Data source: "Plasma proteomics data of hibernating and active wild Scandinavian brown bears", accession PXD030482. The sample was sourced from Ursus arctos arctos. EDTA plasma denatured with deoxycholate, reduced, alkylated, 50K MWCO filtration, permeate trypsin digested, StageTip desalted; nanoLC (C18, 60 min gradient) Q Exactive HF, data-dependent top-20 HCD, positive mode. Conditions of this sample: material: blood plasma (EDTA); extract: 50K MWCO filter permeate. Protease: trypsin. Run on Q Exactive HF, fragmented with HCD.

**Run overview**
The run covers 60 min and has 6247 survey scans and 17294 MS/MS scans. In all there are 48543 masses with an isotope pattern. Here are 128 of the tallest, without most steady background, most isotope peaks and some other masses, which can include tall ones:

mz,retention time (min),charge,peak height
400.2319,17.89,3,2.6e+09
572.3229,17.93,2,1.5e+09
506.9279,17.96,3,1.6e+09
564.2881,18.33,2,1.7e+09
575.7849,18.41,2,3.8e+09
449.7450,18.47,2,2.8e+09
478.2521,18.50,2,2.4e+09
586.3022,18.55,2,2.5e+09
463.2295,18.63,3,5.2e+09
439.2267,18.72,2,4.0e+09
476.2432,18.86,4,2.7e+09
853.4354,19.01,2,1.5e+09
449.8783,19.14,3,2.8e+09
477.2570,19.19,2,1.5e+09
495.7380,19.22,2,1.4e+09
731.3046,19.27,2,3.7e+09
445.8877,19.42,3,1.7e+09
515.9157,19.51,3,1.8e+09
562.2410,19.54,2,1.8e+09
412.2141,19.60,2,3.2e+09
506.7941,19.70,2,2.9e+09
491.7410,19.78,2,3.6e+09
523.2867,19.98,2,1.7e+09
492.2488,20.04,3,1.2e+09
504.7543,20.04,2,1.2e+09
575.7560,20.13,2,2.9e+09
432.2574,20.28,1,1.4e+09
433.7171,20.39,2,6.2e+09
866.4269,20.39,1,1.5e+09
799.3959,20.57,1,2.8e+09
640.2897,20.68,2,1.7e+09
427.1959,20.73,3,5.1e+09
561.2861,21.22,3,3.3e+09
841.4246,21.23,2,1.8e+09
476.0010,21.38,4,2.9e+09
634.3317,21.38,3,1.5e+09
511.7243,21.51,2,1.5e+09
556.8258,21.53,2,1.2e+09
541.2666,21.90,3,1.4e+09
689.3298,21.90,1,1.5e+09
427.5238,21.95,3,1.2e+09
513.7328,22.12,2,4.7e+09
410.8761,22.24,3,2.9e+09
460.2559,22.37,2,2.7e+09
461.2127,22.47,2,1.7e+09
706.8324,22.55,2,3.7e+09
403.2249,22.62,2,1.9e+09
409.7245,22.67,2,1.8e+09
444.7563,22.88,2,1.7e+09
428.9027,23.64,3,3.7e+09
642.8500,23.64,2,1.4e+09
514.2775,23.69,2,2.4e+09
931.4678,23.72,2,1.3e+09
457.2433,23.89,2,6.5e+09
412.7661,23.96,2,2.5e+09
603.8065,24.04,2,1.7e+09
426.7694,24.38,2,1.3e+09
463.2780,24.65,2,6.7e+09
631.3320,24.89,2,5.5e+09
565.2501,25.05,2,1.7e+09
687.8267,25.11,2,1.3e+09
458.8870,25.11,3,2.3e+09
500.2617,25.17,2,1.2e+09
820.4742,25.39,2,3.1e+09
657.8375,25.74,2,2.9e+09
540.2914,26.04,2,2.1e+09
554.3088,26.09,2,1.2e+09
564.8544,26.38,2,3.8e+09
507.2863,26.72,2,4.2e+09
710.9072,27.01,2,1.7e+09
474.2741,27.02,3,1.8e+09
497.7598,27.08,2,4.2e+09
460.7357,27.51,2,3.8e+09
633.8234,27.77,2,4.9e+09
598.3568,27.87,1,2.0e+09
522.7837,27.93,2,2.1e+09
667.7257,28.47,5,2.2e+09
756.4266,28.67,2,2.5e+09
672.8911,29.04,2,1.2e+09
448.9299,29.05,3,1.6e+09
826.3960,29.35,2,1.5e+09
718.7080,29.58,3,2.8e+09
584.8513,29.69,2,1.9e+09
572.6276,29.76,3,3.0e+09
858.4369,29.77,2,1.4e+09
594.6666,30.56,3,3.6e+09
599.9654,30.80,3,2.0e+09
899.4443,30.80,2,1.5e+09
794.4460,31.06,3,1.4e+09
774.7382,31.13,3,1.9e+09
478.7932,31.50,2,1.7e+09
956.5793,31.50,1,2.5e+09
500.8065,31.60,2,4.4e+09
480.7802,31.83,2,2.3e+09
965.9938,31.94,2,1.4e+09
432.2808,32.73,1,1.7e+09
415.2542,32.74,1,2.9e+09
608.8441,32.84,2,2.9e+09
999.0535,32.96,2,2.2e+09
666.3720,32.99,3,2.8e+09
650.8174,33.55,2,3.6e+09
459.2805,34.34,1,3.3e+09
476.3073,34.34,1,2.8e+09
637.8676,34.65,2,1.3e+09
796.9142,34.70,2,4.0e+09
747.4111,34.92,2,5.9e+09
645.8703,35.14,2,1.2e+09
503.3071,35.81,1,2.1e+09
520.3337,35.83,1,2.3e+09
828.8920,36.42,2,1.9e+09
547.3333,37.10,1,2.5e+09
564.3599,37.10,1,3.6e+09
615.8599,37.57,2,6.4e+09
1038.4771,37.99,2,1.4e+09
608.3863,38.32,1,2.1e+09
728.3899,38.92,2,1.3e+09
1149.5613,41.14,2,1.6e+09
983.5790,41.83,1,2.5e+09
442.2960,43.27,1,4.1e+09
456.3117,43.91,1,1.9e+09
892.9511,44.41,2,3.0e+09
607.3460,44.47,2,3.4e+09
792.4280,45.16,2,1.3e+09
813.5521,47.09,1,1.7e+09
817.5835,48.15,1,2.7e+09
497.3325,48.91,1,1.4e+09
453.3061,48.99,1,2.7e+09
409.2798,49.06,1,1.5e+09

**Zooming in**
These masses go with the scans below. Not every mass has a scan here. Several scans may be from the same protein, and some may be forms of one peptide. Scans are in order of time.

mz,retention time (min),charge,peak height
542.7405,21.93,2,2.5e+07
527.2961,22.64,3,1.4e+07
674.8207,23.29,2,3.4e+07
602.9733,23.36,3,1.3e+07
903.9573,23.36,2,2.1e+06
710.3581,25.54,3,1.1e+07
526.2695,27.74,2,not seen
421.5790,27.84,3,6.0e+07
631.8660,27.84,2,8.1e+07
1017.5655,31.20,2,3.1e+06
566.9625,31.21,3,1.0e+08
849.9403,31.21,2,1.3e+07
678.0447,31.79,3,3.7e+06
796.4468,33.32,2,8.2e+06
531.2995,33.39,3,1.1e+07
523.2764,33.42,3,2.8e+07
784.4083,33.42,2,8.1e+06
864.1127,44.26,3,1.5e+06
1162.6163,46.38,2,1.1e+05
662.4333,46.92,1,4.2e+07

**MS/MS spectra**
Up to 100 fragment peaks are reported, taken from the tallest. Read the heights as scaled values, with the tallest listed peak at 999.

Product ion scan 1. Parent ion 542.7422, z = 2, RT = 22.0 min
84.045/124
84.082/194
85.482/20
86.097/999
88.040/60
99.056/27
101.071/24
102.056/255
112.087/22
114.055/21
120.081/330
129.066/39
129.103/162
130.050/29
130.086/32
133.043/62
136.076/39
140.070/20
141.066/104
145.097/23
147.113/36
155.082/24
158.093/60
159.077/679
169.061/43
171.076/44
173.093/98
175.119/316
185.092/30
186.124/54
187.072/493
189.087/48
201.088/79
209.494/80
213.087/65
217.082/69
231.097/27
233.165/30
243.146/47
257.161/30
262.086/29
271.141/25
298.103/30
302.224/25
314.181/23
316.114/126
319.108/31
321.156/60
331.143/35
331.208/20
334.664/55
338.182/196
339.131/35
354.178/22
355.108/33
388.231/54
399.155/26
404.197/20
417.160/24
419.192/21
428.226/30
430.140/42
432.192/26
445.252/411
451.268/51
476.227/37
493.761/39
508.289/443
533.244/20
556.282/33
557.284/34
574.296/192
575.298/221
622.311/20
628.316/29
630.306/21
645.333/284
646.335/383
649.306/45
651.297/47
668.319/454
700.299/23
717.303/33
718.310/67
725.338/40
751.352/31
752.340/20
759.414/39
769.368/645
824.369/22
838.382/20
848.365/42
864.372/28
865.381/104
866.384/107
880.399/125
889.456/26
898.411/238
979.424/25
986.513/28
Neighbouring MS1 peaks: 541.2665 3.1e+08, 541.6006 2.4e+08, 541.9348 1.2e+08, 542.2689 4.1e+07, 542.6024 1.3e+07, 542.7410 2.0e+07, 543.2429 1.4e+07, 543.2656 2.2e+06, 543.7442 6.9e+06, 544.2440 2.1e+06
Peptide matches: {"DAETC[Carbamidomethyl]GLYR": 0.99}
Peak assignments:
| m/z | ion |
|---|---|
| 175.119 | y1 +R |
| 338.182 | y2 +Y |
| 451.268 | y3 +L |
| 508.289 | y4 +G |
| 668.319 | y5 +C[Carbamidomethyl] |
| 334.664 | y5^2 |
| 769.368 | y6 +T |
| 898.411 | y7 +E |
| 187.072 | b2 +DA |
| 316.114 | b3 +E |
| 417.160 | b4 +T |
| 158.093 | y1-NH3 |
| 321.156 | y2-NH3 |
| 651.297 | y5-NH3 |
| 751.352 | y6-H2O |
| 752.340 | y6-NH3 |
| 880.399 | y7-H2O |
| 476.227 | y8-H2O^2 |
| 169.061 | b2-H2O |
| 298.103 | b3-H2O |
| 399.155 | b4-H2O |
| 88.040 | a1 |
| 159.077 | a2 |
| 173.093 | int AE-CO |
| 201.088 | int AE |
| 213.087 | int ET-H2O |
| 231.097 | int ET |
| 262.086 | int TC[Carbamidomethyl] |
| 319.108 | int TC[Carbamidomethyl]G |
| 331.143 | int C[Carbamidomethyl]GL |
| 432.192 | int TC[Carbamidomethyl]GL |
| 84.045 | Imm-E-H2O |
| 86.097 | Imm-L/I |
| 102.056 | Imm-E |
| 112.087 | Imm-R-NH3 |
| 133.043 | Imm-C(cam) |
| 136.076 | Imm-Y |
Looks chimeric with: TDGKEGEFIAEGGGVR, charge 3, m/z 541.27; its peaks: b2 217.082, y3 331.208, y4 388.231, y5 445.252, y6 574.296, y7 645.333, b7 717.303, b8 864.372

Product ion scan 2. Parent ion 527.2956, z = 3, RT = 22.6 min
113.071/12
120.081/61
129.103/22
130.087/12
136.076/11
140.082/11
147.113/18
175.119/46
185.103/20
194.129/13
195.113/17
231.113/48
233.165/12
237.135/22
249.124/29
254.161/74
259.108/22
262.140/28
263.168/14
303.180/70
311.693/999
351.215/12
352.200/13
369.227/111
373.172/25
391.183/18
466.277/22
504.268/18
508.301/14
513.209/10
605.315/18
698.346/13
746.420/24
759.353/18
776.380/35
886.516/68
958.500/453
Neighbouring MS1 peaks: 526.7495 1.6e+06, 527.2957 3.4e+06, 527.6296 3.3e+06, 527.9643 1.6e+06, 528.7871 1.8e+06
Peptide matches: {"FLSIERPDPRPPR": 0.90}
Peak assignments:
| m/z | ion |
|---|---|
| 175.119 | y1 +R |
| 369.227 | y3 +PP |
| 263.168 | y4^2 +R |
| 311.693 | y5^2 +P |
| 746.420 | b6 |
| 958.500 | b8 +PD |
| 254.161 | y2-H2O |
| 351.215 | y3-H2O |
| 352.200 | y3-NH3 |
| 508.301 | y4-NH3 |
| 303.180 | y5-NH3^2 |
| 233.165 | a2 |
| 195.113 | int PP |
| 120.081 | Imm-F |
Looks chimeric with: EFGNTLEDK, charge 2, m/z 526.75; its peaks: y1 147.113, y2 262.140, y3 391.183, y4 504.268, y5 605.315, y7 776.380

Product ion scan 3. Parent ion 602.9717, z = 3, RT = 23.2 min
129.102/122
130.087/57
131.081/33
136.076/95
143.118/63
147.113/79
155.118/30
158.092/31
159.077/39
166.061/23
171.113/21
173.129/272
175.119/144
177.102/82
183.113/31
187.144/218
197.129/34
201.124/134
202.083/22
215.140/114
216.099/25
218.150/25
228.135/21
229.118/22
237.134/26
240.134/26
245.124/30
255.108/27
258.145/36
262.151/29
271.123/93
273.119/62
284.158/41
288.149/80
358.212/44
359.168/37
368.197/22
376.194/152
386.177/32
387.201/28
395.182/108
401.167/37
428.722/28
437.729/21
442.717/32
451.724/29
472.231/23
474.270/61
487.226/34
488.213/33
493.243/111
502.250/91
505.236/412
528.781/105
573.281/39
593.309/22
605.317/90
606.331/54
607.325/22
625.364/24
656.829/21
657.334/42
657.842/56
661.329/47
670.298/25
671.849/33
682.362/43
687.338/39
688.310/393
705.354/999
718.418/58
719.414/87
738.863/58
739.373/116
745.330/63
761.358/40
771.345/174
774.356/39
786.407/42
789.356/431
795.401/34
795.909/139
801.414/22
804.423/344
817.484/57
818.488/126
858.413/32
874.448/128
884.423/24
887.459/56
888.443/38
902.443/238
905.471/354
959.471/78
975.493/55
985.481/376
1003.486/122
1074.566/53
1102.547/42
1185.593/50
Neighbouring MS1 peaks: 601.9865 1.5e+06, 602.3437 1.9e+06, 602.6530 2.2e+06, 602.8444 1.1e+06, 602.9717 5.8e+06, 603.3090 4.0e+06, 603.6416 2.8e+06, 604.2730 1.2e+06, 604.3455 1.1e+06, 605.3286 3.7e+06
Peptide matches: {"MRPSTDTLTVTVENSR": 0.99}
Peak assignments:
| m/z | ion |
|---|---|
| 175.119 | y1 +R |
| 262.151 | y2 +S |
| 376.194 | y3 +N |
| 505.236 | y4 +E |
| 705.354 | y6 +TV |
| 804.423 | y7 +V |
| 905.471 | y8 +T |
| 288.149 | b2 +MR |
| 472.231 | b4 +PS |
| 573.281 | b5 +T |
| 688.310 | b6 +D |
| 789.356 | b7 +T |
| 395.182 | b7^2 |
| 902.443 | b8 +L |
| 451.724 | b8^2 |
| 1003.486 | b9 +T |
| 502.250 | b9^2 |
| 1102.547 | b10 +V |
| 158.092 | y1-NH3 |
| 245.124 | y2-NH3 |
| 359.168 | y3-NH3 |
| 487.226 | y4-H2O |
| 488.213 | y4-NH3 |
| 687.338 | y6-H2O |
| 786.407 | y7-H2O |
| 887.459 | y8-H2O |
| 888.443 | y8-NH3 |
| 271.123 | b2-NH3 |
| 670.298 | b6-H2O |
| 771.345 | b7-H2O |
| 386.177 | b7-H2O^2 |
| 884.423 | b8-H2O |
| 442.717 | b8-H2O^2 |
| 985.481 | b9-H2O |
| 493.243 | b9-H2O^2 |
| 1185.593 | b11-H2O |
| 761.358 | a7 |
| 874.448 | a8 |
| 975.493 | a9 |
| 1074.566 | a10 |
| 173.129 | int TV-CO |
| 183.113 | int TV-H2O |
| 187.144 | int TL-CO |
| 197.129 | int TL-H2O |
| 201.124 | int TV |
| 202.083 | int NS |
| 215.140 | int TL |
| 229.118 | int VE |
| 401.167 | int PSTD |

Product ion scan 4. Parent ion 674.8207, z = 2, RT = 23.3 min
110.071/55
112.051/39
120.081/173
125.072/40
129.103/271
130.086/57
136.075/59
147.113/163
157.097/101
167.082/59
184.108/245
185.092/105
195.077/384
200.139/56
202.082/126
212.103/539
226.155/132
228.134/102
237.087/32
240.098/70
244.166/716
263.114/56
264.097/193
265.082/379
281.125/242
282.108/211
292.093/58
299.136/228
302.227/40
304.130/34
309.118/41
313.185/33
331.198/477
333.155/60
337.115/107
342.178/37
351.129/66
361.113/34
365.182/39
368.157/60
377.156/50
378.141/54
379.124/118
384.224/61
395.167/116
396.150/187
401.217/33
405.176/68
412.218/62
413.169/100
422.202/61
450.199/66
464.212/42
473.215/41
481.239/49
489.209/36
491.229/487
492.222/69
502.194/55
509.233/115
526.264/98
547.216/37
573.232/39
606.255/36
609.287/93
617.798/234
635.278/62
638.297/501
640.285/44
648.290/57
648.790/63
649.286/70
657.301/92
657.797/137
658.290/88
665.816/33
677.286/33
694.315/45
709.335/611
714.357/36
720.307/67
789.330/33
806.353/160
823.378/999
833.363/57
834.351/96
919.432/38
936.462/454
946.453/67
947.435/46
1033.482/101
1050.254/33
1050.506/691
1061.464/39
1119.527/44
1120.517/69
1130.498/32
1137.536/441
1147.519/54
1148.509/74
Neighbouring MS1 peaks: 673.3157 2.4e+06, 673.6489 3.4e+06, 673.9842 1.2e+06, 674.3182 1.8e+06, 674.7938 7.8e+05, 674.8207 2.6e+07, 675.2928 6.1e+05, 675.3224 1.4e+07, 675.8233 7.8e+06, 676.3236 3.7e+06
Peptide matches: {"NPSNLNAFC[Carbamidomethyl]SPK": 0.99}
Peak assignments:
| m/z | ion |
|---|---|
| 147.113 | y1 +K |
| 244.166 | y2 +P |
| 331.198 | y3 +S |
| 491.229 | y4 +C[Carbamidomethyl] |
| 638.297 | y5 +F |
| 709.335 | y6 +A |
| 823.378 | y7 +N |
| 936.462 | y8 +L |
| 1050.506 | y9 +N |
| 1137.536 | y10 +S |
| 617.798 | y11^2 +P |
| 212.103 | b2 +NP |
| 299.136 | b3 +S |
| 526.264 | b5 +NL |
| 129.103 | y1-H2O |
| 130.086 | y1-NH3 |
| 226.155 | y2-H2O |
| 313.185 | y3-H2O |
| 473.215 | y4-H2O |
| 806.353 | y7-NH3 |
| 919.432 | y8-NH3 |
| 1033.482 | y9-NH3 |
| 1119.527 | y10-H2O |
| 1120.517 | y10-NH3 |
| 609.287 | y11-NH3^2 |
| 195.077 | b2-NH3 |
| 281.125 | b3-H2O |
| 282.108 | b3-NH3 |
| 395.167 | b4-H2O |
| 396.150 | b4-NH3 |
| 509.233 | b5-NH3 |
| 694.315 | b7-NH3 |
| 184.108 | a2 |
| 665.816 | p-H2O^2 |
| 157.097 | int PS-CO |
| 167.082 | int PS-H2O |
| 185.092 | int PS |
| 200.139 | int NL-CO |
| 202.082 | int SN |
| 228.134 | int NL |
| 333.155 | int NAF |
| 342.178 | int NLN |
| 412.218 | int PSNL |
| 120.081 | Imm-F |

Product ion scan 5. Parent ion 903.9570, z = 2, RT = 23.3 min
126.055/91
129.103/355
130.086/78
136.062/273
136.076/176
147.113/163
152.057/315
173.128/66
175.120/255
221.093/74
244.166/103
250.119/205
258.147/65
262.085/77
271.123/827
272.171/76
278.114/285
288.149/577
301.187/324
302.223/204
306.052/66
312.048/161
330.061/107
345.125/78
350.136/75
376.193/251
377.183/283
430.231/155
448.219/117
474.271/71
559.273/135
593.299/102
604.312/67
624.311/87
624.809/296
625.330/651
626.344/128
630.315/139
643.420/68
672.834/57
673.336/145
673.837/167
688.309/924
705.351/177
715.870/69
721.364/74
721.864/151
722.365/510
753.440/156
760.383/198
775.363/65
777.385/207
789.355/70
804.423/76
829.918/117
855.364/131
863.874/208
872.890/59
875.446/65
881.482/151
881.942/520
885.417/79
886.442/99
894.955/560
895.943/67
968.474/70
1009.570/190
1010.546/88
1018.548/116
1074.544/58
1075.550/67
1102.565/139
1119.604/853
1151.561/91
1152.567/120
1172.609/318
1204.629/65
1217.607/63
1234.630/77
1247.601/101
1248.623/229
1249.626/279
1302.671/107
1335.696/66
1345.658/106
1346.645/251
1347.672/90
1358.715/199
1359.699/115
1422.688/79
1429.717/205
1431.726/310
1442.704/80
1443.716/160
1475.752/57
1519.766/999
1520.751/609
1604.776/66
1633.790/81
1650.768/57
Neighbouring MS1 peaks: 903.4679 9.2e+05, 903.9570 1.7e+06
The same neutral mass as scan 3, in a different charge state and at about the same time. Recurring here: that scan's b2, b6, b7, b10, y1, y3, y6 and y7.
Peptide matches: {"MRPSTDTLTVTVENSR": 0.99}
Peak assignments:
| m/z | ion |
|---|---|
| 175.120 | y1 +R |
| 376.193 | y3 +NS |
| 604.312 | y5 +VE |
| 705.351 | y6 +T |
| 804.423 | y7 +V |
| 1018.548 | y9 +LT |
| 1119.604 | y10 +T |
| 1234.630 | y11 +D |
| 1335.696 | y12 +T |
| 1422.688 | y13 +S |
| 1519.766 | y14 +P |
| 760.383 | y14^2 |
| 288.149 | b2 +MR |
| 688.309 | b6 |
| 789.355 | b7 +T |
| 1102.565 | b10 +LTV |
| 1302.671 | b12 +TV |
| 1431.726 | b13 +E |
| 1217.607 | y11-NH3 |
| 829.918 | y15-NH3^2 |
| 271.123 | b2-NH3 |
| 885.417 | b8-NH3 |
| 593.299 | b11-H2O^2 |
| 894.955 | p-H2O^2 |

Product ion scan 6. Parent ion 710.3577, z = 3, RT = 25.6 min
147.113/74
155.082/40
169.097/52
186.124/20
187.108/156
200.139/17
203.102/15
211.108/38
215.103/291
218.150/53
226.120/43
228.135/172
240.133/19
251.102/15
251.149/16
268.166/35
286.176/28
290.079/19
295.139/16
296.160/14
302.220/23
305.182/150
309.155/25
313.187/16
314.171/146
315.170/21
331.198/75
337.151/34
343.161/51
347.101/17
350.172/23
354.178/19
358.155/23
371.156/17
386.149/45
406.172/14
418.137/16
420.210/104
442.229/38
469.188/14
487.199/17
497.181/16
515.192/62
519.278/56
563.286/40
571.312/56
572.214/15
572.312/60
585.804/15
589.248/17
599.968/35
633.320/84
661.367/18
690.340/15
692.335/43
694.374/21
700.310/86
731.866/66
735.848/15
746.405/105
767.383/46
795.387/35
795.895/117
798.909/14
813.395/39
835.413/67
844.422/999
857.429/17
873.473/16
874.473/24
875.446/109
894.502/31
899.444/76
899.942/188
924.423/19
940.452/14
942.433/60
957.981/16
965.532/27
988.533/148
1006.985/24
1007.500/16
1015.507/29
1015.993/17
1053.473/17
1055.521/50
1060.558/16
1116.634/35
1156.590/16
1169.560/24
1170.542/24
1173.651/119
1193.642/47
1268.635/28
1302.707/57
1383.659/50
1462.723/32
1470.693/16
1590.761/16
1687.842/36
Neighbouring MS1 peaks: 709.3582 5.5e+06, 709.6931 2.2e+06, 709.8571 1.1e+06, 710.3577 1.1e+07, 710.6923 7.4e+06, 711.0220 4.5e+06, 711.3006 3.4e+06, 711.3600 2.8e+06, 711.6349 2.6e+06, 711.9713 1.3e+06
Peptide matches: {"VDVQPGAC[Carbamidomethyl]EGKLELNVDSAK": 0.99}
Peak assignments:
| m/z | ion |
|---|---|
| 147.113 | y1 +K |
| 218.150 | y2 +A |
| 305.182 | y3 +S |
| 420.210 | y4 +D |
| 519.278 | y5 +V |
| 633.320 | y6 +N |
| 746.405 | y7 +L |
| 875.446 | y8 +E |
| 988.533 | y9 +L |
| 1116.634 | y10 +K |
| 1173.651 | y11 +G |
| 1462.723 | y13 +C[Carbamidomethyl]E |
| 731.866 | y13^2 |
| 767.383 | y14^2 +A |
| 795.895 | y15^2 +G |
| 1687.842 | y16 +P |
| 844.422 | y16^2 |
| 957.981 | y18^2 +VQ |
| 1015.507 | y19^2 +D |
| 215.103 | b2 +VD |
| 314.171 | b3 +V |
| 442.229 | b4 +Q |
| 1383.659 | b13 |
| 692.335 | b13^2 |
| 200.139 | y2-H2O |
| 835.413 | y16-H2O^2 |
| 899.444 | y17-H2O^2 |
| 899.942 | y17-NH3^2 |
| 1006.985 | y19-NH3^2 |
| 296.160 | b3-H2O |
| 187.108 | a2 |
| 286.176 | a3 |
| 155.082 | int PG |
| 186.124 | int GK |
| 226.120 | int QP |
| 228.135 | int VQ |
| 290.079 | int C[Carbamidomethyl]E |
| 343.161 | int DVQ |
| 347.101 | int C[Carbamidomethyl]EG |
| 354.178 | int QPGA |
| 386.149 | int PGAC[Carbamidomethyl] |
| 418.137 | int GAC[Carbamidomethyl]E |
| 515.192 | int PGAC[Carbamidomethyl]E |
| 572.214 | int PGAC[Carbamidomethyl]EG |

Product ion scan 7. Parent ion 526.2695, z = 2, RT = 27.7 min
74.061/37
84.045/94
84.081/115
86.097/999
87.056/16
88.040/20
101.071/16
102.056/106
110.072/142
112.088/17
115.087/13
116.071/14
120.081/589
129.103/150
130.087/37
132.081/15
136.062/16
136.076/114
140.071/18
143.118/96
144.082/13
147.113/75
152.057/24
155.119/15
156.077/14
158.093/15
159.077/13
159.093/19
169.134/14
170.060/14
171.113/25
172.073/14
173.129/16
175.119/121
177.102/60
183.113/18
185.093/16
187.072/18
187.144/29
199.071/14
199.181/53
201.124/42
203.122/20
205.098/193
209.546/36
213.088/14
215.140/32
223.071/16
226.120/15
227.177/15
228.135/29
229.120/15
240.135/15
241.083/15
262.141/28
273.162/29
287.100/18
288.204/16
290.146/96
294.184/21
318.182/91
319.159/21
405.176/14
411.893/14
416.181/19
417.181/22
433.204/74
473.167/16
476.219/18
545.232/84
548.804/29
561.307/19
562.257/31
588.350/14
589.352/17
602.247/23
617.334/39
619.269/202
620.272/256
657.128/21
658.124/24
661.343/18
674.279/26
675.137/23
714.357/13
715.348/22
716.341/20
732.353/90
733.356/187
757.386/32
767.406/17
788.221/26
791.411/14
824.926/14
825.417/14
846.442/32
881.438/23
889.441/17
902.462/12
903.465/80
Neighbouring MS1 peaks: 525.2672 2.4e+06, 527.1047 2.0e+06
Peptide matches: {"FGLLGENGDK selected as M+2": 0.99}
Peak assignments:
| m/z | ion |
|---|---|
| 147.113 | y1 +K |
| 262.141 | y2 +D |
| 319.159 | y3 +G |
| 433.204 | y4 +N |
| 619.269 | y6 +GE |
| 732.353 | y7 +L |
| 902.462 | y9 +GL |
| 205.098 | b2 +FG |
| 318.182 | b3 +L |
| 617.334 | b6 +LGE |
| 129.103 | y1-H2O |
| 130.087 | y1-NH3 |
| 416.181 | y4-NH3 |
| 602.247 | y6-NH3 |
| 177.102 | a2 |
| 143.118 | int GL-CO |
| 159.077 | int GE-CO |
| 171.113 | int GL |
| 172.073 | int NG |
| 187.072 | int GE |
| 199.181 | int LL-CO |
| 227.177 | int LL |
| 287.100 | int NGD |
| 84.045 | Imm-E-H2O |
| 84.081 | Imm-K-NH3 |
| 86.097 | Imm-L/I |
| 87.056 | Imm-N |
| 88.040 | Imm-D |
| 102.056 | Imm-E |
| 120.081 | Imm-F |
| 620.272 | y6 13C |
| 733.356 | y7 13C |
| 903.465 | y9 13C |

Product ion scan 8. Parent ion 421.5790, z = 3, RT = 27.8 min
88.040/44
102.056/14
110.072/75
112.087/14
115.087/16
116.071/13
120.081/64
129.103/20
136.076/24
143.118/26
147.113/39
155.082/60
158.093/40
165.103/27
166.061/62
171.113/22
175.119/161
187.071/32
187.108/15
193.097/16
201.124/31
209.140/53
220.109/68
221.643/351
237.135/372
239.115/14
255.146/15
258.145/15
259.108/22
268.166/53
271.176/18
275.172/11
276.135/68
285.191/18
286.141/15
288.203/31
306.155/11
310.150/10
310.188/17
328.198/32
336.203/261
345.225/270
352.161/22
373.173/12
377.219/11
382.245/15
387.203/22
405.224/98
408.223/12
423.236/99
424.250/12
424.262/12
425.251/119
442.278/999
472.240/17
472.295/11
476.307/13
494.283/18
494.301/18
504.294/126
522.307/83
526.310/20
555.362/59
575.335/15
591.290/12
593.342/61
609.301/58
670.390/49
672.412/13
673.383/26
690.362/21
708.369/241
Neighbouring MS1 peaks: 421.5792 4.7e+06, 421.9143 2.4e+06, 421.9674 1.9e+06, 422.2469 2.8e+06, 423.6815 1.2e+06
Peptide matches: {"VHVSVADLPGLR": 0.99}
Peak assignments:
| m/z | ion |
|---|---|
| 175.119 | y1 +R |
| 288.203 | y2 +L |
| 345.225 | y3 +G |
| 442.278 | y4 +P |
| 221.643 | y4^2 |
| 555.362 | y5 +L |
| 670.390 | y6 +D |
| 237.135 | b2 +VH |
| 336.203 | b3 +V |
| 423.236 | b4 +S |
| 522.307 | b5 +V |
| 593.342 | b6 +A |
| 708.369 | b7 +D |
| 158.093 | y1-NH3 |
| 271.176 | y2-NH3 |
| 328.198 | y3-NH3 |
| 425.251 | y4-NH3 |
| 405.224 | b4-H2O |
| 504.294 | b5-H2O |
| 575.335 | b6-H2O |
| 690.362 | b7-H2O |
| 209.140 | a2 |
| 143.118 | int VA-CO |
| 155.082 | int PG |
| 171.113 | int VA |
| 187.071 | int AD |
| 187.108 | int VS |
| 258.145 | int SVA |
| 268.166 | int LPG |
| 286.141 | int VAD |
| 373.173 | int SVAD |
| 88.040 | Imm-D |
| 110.072 | Imm-H |
| 112.087 | Imm-R-NH3 |

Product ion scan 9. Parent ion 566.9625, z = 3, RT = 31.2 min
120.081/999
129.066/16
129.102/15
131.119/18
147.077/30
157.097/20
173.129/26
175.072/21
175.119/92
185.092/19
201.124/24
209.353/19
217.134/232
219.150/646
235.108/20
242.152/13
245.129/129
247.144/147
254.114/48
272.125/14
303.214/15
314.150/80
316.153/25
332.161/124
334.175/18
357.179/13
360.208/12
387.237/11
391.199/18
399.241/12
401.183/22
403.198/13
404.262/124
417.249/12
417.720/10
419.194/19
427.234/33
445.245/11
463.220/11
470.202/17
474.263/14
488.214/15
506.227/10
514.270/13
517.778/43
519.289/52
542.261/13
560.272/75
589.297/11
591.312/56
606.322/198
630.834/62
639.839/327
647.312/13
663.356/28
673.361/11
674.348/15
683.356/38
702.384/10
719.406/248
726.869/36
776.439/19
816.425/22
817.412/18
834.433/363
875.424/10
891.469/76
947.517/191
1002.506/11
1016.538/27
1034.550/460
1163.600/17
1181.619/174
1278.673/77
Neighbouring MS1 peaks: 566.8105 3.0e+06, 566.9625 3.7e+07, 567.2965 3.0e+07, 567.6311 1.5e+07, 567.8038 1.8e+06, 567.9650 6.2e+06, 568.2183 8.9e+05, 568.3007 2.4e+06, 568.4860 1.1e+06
Peptide matches: {"FVSSPFSLDLSDTKR": 0.99}
Peak assignments:
| m/z | ion |
|---|---|
| 175.119 | y1 +R |
| 303.214 | y2 +K |
| 404.262 | y3 +T |
| 519.289 | y4 +D |
| 606.322 | y5 +S |
| 719.406 | y6 +L |
| 360.208 | y6^2 |
| 834.433 | y7 +D |
| 417.720 | y7^2 |
| 947.517 | y8 +L |
| 474.263 | y8^2 |
| 1034.550 | y9 +S |
| 517.778 | y9^2 |
| 1181.619 | y10 +F |
| 591.312 | y10^2 |
| 1278.673 | y11 +P |
| 639.839 | y11^2 |
| 683.356 | y12^2 +S |
| 726.869 | y13^2 +S |
| 247.144 | b2 +FV |
| 334.175 | b3 +S |
| 387.237 | y3-NH3 |
| 589.297 | y5-NH3 |
| 702.384 | y6-NH3 |
| 816.425 | y7-H2O |
| 817.412 | y7-NH3 |
| 1016.538 | y9-H2O |
| 1163.600 | y10-H2O |
| 630.834 | y11-H2O^2 |
| 674.348 | y12-H2O^2 |
| 403.198 | b4-H2O |
| 219.150 | a2 |
| 147.077 | int SS-CO |
| 157.097 | int SP-CO |
| 173.129 | int SL-CO |
| 175.072 | int SS |
| 185.092 | int SP |
| 201.124 | int SL |
| 217.134 | int PF-CO |
| 235.108 | int FS |
| 245.129 | int PF |
| 254.114 | int SSP-H2O |
| 272.125 | int SSP |
| 314.150 | int SPF-H2O |
| 316.153 | int SLD |
| 332.161 | int SPF |
| 419.194 | int SSPF |
| 445.245 | int PFSL |
| 463.220 | int FSLD |
| 560.272 | int PFSLD |
| 673.361 | int PFSLDL |
| 120.081 | Imm-F |
Looks chimeric with: LQDIFNNLR, charge 2, m/z 566.81; its peaks: b2 242.152, b3 357.179, y5 663.356, y6 776.439, y7 891.469

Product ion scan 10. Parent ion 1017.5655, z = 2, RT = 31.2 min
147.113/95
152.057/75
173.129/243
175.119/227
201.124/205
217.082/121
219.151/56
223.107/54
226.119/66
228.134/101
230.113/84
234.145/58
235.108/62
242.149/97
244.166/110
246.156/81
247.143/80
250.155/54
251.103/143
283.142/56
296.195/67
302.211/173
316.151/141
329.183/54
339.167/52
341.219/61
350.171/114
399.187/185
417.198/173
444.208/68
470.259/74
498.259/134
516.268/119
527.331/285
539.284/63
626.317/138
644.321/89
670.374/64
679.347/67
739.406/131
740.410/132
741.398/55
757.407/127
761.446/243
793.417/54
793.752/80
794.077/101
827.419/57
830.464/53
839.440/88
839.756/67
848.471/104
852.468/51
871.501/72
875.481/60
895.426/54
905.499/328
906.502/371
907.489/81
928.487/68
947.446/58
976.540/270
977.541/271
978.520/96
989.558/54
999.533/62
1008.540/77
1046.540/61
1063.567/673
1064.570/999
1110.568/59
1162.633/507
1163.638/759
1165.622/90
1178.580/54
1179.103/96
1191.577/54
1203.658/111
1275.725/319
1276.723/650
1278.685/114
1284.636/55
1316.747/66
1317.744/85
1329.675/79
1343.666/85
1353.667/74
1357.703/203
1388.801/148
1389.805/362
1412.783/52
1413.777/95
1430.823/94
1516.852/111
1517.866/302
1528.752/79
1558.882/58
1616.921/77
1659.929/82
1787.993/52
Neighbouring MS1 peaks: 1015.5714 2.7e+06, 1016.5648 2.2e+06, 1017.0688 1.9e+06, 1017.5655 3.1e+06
Peptide matches: {"SISEVQLLVSAGSPHPAIAR selected as M+2": 0.99}
Peak assignments:
| m/z | ion |
|---|---|
| 175.119 | y1 +R |
| 246.156 | y2 +A |
| 527.331 | y5 +PAI |
| 761.446 | y7 +PH |
| 848.471 | y8 +S |
| 905.499 | y9 +G |
| 976.540 | y10 +A |
| 1063.567 | y11 +S |
| 1162.633 | y12 +V |
| 1275.725 | y13 +L |
| 1388.801 | y14 +L |
| 1516.852 | y15 +Q |
| 201.124 | b2 +SI |
| 417.198 | b4 +SE |
| 516.268 | b5 +V |
| 644.321 | b6 +Q |
| 757.407 | b7 +L |
| 830.464 | y8-H2O |
| 1046.540 | y11-NH3 |
| 907.489 | y18-H2O^2 |
| 399.187 | b4-H2O |
| 498.259 | b5-H2O |
| 626.317 | b6-H2O |
| 739.406 | b7-H2O |
| 793.417 | b16-NH3^2 |
| 173.129 | a2 |
| 316.151 | int SEV |
| 341.219 | int VQL |
| 444.208 | int SEVQ |
| 470.259 | int EVQL |
| 740.410 | b7-H2O 13C |
| 906.502 | y9 13C |
| 977.541 | y10 13C |
| 1064.570 | y11 13C |
| 1163.638 | y12 13C |
| 1276.723 | y13 13C |
| 1389.805 | y14 13C |
| 1517.866 | y15 13C |

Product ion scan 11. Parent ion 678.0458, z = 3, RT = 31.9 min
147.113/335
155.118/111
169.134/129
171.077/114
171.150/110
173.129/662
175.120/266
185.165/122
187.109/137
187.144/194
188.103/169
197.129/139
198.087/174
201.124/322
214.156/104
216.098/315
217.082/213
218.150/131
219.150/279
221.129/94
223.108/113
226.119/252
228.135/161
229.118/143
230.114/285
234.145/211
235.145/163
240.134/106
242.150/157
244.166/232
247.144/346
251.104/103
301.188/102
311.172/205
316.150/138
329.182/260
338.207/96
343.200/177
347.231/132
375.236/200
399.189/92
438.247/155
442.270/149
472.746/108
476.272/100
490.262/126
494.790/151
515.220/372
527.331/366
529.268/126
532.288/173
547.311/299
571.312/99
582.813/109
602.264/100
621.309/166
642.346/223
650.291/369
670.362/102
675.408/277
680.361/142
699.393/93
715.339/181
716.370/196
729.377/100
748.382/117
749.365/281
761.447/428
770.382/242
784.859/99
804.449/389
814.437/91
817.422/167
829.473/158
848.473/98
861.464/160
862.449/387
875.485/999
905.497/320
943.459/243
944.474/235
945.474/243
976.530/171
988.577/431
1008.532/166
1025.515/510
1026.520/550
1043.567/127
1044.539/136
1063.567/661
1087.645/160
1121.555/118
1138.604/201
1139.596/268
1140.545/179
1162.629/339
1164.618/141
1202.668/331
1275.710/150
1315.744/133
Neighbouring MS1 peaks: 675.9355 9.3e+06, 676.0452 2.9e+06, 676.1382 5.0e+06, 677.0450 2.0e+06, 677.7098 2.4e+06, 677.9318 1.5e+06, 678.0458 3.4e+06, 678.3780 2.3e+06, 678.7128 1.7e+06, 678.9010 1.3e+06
Peptide matches: {"SISEVQLLVSAGSPHPAIAR": 0.99}
Peak assignments:
| m/z | ion |
|---|---|
| 175.120 | y1 +R |
| 527.331 | y5 |
| 761.447 | y7 +PH |
| 848.473 | y8 +S |
| 905.497 | y9 +G |
| 976.530 | y10 +A |
| 1063.567 | y11 +S |
| 532.288 | y11^2 |
| 1162.629 | y12 +V |
| 1275.710 | y13 +L |
| 201.124 | b2 +SI |
| 399.189 | b4-H2O |
| 173.129 | a2 |

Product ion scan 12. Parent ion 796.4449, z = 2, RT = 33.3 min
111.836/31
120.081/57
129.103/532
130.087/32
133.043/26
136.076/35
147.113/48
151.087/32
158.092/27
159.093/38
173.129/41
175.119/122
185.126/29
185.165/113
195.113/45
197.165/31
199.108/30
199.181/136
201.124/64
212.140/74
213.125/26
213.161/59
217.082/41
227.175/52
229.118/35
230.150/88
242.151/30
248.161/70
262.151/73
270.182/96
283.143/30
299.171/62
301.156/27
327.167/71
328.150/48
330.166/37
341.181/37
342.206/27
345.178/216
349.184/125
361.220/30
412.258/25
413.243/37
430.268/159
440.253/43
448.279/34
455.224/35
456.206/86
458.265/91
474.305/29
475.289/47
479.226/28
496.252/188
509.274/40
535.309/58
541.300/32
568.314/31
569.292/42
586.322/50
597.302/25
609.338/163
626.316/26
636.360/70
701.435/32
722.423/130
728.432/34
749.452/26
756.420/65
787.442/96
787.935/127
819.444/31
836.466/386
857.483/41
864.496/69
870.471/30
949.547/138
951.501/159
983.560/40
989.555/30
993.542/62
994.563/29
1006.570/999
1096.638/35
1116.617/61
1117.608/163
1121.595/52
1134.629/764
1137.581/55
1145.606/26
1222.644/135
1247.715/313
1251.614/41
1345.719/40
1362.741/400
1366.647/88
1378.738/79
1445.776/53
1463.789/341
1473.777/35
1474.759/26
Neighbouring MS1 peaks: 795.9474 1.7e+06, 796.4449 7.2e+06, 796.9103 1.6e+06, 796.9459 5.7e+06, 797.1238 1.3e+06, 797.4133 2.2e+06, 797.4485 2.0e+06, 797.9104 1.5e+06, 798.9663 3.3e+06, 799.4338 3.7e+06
Peptide matches: {"KTDIQGLNLLFSSR": 0.99}
Peak assignments:
| m/z | ion |
|---|---|
| 175.119 | y1 +R |
| 262.151 | y2 +S |
| 349.184 | y3 +S |
| 496.252 | y4 +F |
| 609.338 | y5 +L |
| 722.423 | y6 +L |
| 836.466 | y7 +N |
| 949.547 | y8 +L |
| 1006.570 | y9 +G |
| 1134.629 | y10 +Q |
| 1247.715 | y11 +I |
| 1362.741 | y12 +D |
| 1463.789 | y13 +T |
| 230.150 | b2 +KT |
| 345.178 | b3 +D |
| 458.265 | b4 +I |
| 586.322 | b5 +Q |
| 756.420 | b7 +GL |
| 870.471 | b8 +N |
| 983.560 | b9 +L |
| 1096.638 | b10 +L |
| 158.092 | y1-NH3 |
| 479.226 | y4-NH3 |
| 819.444 | y7-NH3 |
| 1116.617 | y10-H2O |
| 1117.608 | y10-NH3 |
| 1345.719 | y12-NH3 |
| 1445.776 | y13-H2O |
| 212.140 | b2-H2O |
| 213.125 | b2-NH3 |
| 327.167 | b3-H2O |
| 328.150 | b3-NH3 |
| 440.253 | b4-H2O |
| 568.314 | b5-H2O |
| 569.292 | b5-NH3 |
| 626.316 | b6-NH3 |
| 430.268 | a4 |
| 728.432 | a7 |
| 787.442 | p-H2O^2 |
| 787.935 | p-NH3^2 |
| 201.124 | int DI-CO |
| 217.082 | int TD |
| 229.118 | int DI |
| 242.151 | int IQ |
| 299.171 | int IQG |
| 330.166 | int TDI |
| 412.258 | int IQGL |
| 120.081 | Imm-F |
Looks chimeric with: LLDNWDSLTSTVTK, charge 2, m/z 796.91; its peaks: y1 147.113, b2 227.175, y2 248.161, b3 342.206, y4 448.279, y5 535.309, y6 636.360, y9 951.501, y10 1137.581, y12 1366.647

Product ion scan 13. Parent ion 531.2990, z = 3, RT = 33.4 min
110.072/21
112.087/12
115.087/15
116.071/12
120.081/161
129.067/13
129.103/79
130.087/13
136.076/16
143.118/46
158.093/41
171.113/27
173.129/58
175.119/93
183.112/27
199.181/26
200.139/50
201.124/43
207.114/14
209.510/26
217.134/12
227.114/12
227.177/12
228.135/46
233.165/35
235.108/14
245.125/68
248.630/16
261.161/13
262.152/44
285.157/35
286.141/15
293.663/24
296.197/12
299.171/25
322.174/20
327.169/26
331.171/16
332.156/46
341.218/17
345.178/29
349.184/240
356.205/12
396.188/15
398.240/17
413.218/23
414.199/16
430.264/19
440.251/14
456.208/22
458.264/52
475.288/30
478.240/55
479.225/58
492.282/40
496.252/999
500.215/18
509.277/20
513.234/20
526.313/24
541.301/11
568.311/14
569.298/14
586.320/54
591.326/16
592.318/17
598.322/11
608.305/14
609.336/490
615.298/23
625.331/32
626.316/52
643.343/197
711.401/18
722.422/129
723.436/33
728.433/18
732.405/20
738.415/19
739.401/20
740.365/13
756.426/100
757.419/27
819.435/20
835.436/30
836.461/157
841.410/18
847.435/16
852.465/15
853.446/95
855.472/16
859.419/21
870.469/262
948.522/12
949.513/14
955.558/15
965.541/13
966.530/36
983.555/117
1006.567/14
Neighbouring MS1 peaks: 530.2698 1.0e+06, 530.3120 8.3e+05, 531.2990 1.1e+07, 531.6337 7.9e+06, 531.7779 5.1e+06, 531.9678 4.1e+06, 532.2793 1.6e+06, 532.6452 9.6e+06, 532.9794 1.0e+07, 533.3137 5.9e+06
The same neutral mass as scan 12, in a different charge state and at about the same time. The peaks in common include that scan's y1, y2, y3, y4, y5, y6, y7 and y9.
Peptide matches: {"KTDIQGLNLLFSSR": 0.99}
Peak assignments:
| m/z | ion |
|---|---|
| 175.119 | y1 +R |
| 262.152 | y2 +S |
| 349.184 | y3 +S |
| 496.252 | y4 +F |
| 248.630 | y4^2 |
| 609.336 | y5 +L |
| 722.422 | y6 +L |
| 836.461 | y7 +N |
| 1006.567 | y9 +GL |
| 345.178 | b3 +KTD |
| 458.264 | b4 +I |
| 586.320 | b5 +Q |
| 293.663 | b5^2 |
| 643.343 | b6 +G |
| 322.174 | b6^2 |
| 756.426 | b7 +L |
| 870.469 | b8 +N |
| 983.555 | b9 +L |
| 492.282 | b9^2 |
| 158.093 | y1-NH3 |
| 245.125 | y2-NH3 |
| 331.171 | y3-H2O |
| 332.156 | y3-NH3 |
| 478.240 | y4-H2O |
| 479.225 | y4-NH3 |
| 591.326 | y5-H2O |
| 819.435 | y7-NH3 |
| 327.169 | b3-H2O |
| 440.251 | b4-H2O |
| 568.311 | b5-H2O |
| 569.298 | b5-NH3 |
| 625.331 | b6-H2O |
| 626.316 | b6-NH3 |
| 738.415 | b7-H2O |
| 739.401 | b7-NH3 |
| 852.465 | b8-H2O |
| 853.446 | b8-NH3 |
| 965.541 | b9-H2O |
| 966.530 | b9-NH3 |
| 430.264 | a4 |
| 728.433 | a7 |
| 955.558 | a9 |
| 143.118 | int GL-CO |
| 171.113 | int GL |
| 199.181 | int LL-CO |
| 200.139 | int LN-CO |
| 207.114 | int FS-CO |
| 227.177 | int LL |
| 228.135 | int LN |
| 233.165 | int LF-CO |
| 235.108 | int FS |
| 261.161 | int LF |
| 285.157 | int GLN |
| 299.171 | int IQG |
| 341.218 | int LNL |
| 398.240 | int GLNL |
| 413.218 | int QGLN |
| 414.199 | int DIQG |
| 112.087 | Imm-R-NH3 |
| 120.081 | Imm-F |

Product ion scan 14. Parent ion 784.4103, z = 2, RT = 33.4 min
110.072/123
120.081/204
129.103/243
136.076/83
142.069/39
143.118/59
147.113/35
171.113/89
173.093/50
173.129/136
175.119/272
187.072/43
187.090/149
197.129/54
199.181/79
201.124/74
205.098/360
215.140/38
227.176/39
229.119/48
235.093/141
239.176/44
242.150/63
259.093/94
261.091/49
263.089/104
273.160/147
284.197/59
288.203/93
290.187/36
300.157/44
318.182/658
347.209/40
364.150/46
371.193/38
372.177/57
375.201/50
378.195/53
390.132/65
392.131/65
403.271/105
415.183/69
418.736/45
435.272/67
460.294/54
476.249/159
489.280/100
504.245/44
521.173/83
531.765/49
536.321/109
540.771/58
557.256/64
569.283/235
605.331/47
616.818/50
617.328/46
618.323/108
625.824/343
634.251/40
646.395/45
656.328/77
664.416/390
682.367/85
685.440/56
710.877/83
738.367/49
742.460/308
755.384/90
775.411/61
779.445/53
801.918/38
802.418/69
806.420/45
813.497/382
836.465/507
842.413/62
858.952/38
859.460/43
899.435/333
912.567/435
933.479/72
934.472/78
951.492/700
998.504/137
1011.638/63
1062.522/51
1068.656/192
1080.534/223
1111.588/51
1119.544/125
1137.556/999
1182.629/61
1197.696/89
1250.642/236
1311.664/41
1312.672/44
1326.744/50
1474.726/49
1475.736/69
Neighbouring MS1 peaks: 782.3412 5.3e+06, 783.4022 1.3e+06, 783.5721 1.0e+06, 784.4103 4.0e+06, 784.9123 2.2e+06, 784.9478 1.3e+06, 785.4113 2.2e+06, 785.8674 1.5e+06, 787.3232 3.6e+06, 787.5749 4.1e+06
Peptide matches: {"FGLLGEN[Deamidated]GDKTFLR": 0.99}
Peak assignments:
| m/z | ion |
|---|---|
| 175.119 | y1 +R |
| 288.203 | y2 +L |
| 435.272 | y3 +F |
| 536.321 | y4 +T |
| 664.416 | y5 +K |
| 779.445 | y6 +D |
| 836.465 | y7 +G |
| 418.736 | y7^2 |
| 951.492 | y8 +N[Deamidated] |
| 476.249 | y8^2 |
| 1080.534 | y9 +E |
| 540.771 | y9^2 |
| 1137.556 | y10 +G |
| 569.283 | y10^2 |
| 1250.642 | y11 +L |
| 625.824 | y11^2 |
| 682.367 | y12^2 +L |
| 710.877 | y13^2 +G |
| 205.098 | b2 +FG |
| 318.182 | b3 +L |
| 617.328 | b6 +LGE |
| 933.479 | y8-H2O |
| 934.472 | y8-NH3 |
| 1062.522 | y9-H2O |
| 531.765 | y9-H2O^2 |
| 1119.544 | y10-H2O |
| 616.818 | y11-H2O^2 |
| 290.187 | a3 |
| 775.411 | p-H2O^2 |
| 143.118 | int GL-CO |
| 171.113 | int GL |
| 187.072 | int GE |
| 199.181 | int LL-CO |
| 227.176 | int LL |
| 284.197 | int GLL |
| 300.157 | int LGE |
| 415.183 | int LGEN[Deamidated] |
| 120.081 | Imm-F |

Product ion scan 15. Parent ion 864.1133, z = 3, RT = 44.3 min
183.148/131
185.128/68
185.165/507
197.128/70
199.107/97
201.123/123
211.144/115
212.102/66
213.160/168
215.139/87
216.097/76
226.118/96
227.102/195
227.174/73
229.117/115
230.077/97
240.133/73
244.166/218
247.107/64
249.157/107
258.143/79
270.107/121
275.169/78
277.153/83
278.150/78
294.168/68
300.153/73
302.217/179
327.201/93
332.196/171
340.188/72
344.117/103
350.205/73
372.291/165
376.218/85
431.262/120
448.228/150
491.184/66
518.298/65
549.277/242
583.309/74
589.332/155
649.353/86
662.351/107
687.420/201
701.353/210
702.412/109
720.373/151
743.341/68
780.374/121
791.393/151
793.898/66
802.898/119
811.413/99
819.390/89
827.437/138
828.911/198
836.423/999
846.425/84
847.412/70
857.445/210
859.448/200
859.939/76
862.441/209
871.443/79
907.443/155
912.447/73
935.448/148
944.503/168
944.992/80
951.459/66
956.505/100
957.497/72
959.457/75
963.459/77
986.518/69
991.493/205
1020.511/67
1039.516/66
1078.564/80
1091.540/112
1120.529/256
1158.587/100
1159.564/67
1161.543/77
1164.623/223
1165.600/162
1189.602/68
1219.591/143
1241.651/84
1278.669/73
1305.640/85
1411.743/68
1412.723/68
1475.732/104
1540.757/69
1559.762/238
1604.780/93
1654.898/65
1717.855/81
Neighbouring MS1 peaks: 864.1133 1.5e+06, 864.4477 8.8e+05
Peptide matches: {"LYVAAAIIESPGGEVEEAELTSWR": 0.90}
Peak assignments:
| m/z | ion |
|---|---|
| 448.228 | y3 +SWR |
| 549.277 | y4 +T |
| 662.351 | y5 +L |
| 791.393 | y6 +E |
| 862.441 | y7 +A |
| 991.493 | y8 +E |
| 1120.529 | y9 +E |
| 1219.591 | y10 +V |
| 1559.762 | y14 |
| 780.374 | y14^2 |
| 277.153 | b2 +LY |
| 376.218 | b3 +V |
| 518.298 | b5 +AA |
| 589.332 | b6 +A |
| 702.412 | b7 +I |
| 249.157 | a2 |

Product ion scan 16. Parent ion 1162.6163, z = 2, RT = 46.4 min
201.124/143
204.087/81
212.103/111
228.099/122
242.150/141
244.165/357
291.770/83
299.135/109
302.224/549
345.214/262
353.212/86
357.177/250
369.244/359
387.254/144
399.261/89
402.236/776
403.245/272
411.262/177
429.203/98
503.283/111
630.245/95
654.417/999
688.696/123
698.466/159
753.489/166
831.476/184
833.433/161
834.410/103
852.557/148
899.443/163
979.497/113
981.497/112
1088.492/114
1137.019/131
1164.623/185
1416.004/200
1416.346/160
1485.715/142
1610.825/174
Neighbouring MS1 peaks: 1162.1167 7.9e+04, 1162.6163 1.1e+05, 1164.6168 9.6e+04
Peptide matches: {"IQDIDQNTDGSGQVVVPIVTPK selected as M+1": 0.90}
Peak assignments:
| m/z | ion |
|---|---|
| 244.165 | y2 +PK |
| 345.214 | y3 +T |
| 654.417 | y6 +PIV |
| 753.489 | y7 +V |
| 852.557 | y8 +V |
| 242.150 | b2 +IQ |
| 357.177 | b3 +D |
| 411.262 | int PIVT |

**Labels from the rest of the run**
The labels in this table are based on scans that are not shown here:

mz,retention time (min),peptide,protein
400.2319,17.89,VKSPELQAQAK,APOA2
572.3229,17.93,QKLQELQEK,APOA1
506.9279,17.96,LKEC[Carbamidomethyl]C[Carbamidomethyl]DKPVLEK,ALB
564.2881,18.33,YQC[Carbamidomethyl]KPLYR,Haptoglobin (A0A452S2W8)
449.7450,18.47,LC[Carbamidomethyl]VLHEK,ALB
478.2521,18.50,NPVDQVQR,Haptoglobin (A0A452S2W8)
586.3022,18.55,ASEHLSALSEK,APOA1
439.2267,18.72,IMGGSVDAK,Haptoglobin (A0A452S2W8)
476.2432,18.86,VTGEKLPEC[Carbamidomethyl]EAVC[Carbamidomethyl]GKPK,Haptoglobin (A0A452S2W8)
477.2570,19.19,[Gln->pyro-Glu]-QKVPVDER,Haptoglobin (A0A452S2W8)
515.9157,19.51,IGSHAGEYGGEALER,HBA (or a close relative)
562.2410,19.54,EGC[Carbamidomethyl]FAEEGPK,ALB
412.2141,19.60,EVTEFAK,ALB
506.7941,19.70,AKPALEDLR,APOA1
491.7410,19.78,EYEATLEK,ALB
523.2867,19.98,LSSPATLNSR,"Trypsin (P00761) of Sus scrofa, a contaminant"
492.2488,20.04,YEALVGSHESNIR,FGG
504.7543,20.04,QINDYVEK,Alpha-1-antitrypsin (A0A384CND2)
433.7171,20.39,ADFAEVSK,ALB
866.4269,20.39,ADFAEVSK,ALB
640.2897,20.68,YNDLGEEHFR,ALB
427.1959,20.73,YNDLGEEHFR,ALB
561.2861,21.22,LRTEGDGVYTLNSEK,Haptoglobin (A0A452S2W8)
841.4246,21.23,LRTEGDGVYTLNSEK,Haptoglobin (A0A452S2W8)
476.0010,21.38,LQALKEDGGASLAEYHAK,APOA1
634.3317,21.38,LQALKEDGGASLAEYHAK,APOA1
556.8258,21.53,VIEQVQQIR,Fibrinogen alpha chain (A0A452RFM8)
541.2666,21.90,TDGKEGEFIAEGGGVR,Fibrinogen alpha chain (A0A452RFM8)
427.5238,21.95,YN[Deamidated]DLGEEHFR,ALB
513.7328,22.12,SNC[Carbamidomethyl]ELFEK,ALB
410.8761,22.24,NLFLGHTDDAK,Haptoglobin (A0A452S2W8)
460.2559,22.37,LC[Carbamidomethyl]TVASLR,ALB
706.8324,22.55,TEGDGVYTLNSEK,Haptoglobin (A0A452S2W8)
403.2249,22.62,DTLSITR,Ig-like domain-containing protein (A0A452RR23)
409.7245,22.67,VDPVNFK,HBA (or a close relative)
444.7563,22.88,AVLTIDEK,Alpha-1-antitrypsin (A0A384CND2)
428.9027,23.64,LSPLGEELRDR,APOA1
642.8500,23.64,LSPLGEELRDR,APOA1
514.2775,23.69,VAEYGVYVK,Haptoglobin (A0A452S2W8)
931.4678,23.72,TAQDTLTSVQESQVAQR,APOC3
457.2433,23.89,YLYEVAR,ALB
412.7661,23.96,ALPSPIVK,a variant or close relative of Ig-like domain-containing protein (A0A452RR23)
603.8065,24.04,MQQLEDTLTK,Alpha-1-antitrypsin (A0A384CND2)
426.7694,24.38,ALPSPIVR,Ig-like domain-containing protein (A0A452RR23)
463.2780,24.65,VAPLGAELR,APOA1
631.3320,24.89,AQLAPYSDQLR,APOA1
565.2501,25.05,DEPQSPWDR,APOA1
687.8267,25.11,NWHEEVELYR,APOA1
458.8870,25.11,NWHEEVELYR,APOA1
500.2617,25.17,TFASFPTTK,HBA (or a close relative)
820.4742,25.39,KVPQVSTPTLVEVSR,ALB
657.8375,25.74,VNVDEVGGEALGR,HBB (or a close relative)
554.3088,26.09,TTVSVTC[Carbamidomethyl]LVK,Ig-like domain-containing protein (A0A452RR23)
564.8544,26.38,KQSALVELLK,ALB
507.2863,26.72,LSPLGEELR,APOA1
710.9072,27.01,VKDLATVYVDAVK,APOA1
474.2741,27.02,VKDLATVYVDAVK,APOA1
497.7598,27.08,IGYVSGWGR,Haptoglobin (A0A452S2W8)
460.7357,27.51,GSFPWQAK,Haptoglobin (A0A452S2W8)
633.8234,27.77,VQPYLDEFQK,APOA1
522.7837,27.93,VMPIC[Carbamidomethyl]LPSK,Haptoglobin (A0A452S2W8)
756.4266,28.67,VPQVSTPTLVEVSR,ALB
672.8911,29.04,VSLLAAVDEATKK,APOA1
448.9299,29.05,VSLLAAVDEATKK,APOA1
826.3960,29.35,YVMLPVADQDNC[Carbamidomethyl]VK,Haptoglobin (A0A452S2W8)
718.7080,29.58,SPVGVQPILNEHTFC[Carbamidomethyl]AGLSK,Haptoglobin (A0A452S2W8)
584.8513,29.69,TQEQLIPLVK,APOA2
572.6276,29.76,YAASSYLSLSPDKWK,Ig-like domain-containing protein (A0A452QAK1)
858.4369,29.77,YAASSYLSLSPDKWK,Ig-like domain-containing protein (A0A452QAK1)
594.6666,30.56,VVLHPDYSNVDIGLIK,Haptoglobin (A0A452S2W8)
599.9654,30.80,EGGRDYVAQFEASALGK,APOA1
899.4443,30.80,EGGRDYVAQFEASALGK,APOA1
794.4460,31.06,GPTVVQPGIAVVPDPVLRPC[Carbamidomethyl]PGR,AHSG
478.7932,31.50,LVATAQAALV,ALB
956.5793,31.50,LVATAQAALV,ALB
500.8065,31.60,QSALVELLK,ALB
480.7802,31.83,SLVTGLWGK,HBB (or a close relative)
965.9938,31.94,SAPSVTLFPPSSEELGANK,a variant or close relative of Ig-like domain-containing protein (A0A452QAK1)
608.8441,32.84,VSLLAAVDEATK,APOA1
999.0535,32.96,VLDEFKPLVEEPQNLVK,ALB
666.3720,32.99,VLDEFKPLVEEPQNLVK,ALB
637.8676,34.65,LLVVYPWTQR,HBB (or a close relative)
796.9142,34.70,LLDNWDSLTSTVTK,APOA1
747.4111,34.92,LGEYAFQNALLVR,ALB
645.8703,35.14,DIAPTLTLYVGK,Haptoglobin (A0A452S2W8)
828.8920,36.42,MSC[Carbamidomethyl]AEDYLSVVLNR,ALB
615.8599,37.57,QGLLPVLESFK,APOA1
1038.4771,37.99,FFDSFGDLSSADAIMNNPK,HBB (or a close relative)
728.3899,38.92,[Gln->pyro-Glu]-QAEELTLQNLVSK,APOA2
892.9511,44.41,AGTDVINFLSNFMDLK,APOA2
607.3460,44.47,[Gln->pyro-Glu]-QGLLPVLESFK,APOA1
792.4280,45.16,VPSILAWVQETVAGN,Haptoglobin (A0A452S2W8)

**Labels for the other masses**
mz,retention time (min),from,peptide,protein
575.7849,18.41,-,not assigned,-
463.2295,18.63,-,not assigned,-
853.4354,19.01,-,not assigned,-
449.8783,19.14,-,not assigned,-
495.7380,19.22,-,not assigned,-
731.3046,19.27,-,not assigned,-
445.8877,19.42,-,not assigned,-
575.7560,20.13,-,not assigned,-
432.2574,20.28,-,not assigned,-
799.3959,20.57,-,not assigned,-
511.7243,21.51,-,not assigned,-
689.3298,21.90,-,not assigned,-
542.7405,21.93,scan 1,DAETC[Carbamidomethyl]GLYR,C4A
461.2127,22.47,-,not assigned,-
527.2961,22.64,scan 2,FLSIERPDPRPPR,C4A
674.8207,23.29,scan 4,NPSNLNAFC[Carbamidomethyl]SPK,C4A
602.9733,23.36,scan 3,MRPSTDTLTVTVENSR,C4A
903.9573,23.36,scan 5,MRPSTDTLTVTVENSR,C4A
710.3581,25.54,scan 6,VDVQPGAC[Carbamidomethyl]EGKLELNVDSAK,C4A
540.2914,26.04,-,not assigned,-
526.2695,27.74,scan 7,FGLLGENGDK selected as M+2,C4A
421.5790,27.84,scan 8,VHVSVADLPGLR,C4A
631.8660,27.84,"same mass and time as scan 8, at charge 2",VHVSVADLPGLR,C4A
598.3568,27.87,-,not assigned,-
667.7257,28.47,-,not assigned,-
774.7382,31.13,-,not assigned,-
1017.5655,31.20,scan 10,SISEVQLLVSAGSPHPAIAR selected as M+2,C4A
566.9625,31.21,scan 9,FVSSPFSLDLSDTKR,C4A
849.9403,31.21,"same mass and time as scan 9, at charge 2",FVSSPFSLDLSDTKR,C4A
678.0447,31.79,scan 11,SISEVQLLVSAGSPHPAIAR,C4A
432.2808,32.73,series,"probably a PEG-type polymer or detergent, in a series with steps of C2H4O",-
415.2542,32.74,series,"probably a PEG-type polymer or detergent, in a series with steps of C2H4O",-
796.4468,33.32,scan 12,KTDIQGLNLLFSSR,C4A
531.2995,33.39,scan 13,KTDIQGLNLLFSSR,C4A
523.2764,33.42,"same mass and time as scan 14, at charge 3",FGLLGEN[Deamidated]GDKTFLR,C4A
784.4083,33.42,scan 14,FGLLGEN[Deamidated]GDKTFLR,C4A
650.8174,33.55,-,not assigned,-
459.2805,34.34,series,"probably a PEG-type polymer or detergent, in a series with steps of C2H4O",-
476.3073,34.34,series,"probably a PEG-type polymer or detergent, in a series with steps of C2H4O",-
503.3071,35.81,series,"probably a PEG-type polymer or detergent, in a series with steps of C2H4O",-
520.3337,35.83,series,"probably a PEG-type polymer or detergent, in a series with steps of C2H4O",-
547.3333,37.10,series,"probably a PEG-type polymer or detergent, in a series with steps of C2H4O",-
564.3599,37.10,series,"probably a PEG-type polymer or detergent, in a series with steps of C2H4O",-
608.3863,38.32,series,"probably a PEG-type polymer or detergent, in a series with steps of C2H4O",-
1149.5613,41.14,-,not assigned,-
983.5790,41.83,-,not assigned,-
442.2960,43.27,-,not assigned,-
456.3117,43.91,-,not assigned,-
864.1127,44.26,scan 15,LYVAAAIIESPGGEVEEAELTSWR,C4A
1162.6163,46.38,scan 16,IQDIDQNTDGSGQVVVPIVTPK selected as M+1,C4A
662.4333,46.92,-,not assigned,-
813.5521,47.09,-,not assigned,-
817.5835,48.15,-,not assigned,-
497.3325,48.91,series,"probably a PEG-type polymer or detergent, in a series with steps of C2H4O",-
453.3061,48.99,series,"probably a PEG-type polymer or detergent, in a series with steps of C2H4O",-
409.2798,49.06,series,"probably a PEG-type polymer or detergent, in a series with steps of C2H4O",-

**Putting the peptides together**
- Scans 1, 2, 3, 4, 5, 6, 7, 8, 9, 10, 11, 12, 13, 14, 15 and 16: 13 peptides of Complement C4-A isoform X1 (C4A, A0A8M1H0V4, Ursus maritimus). These scans cover residues 60-71, 93-101, 124-137, 167-182, 283-296, 325-375, 416-457, 470-482 and 559-578 of its 1742 residues.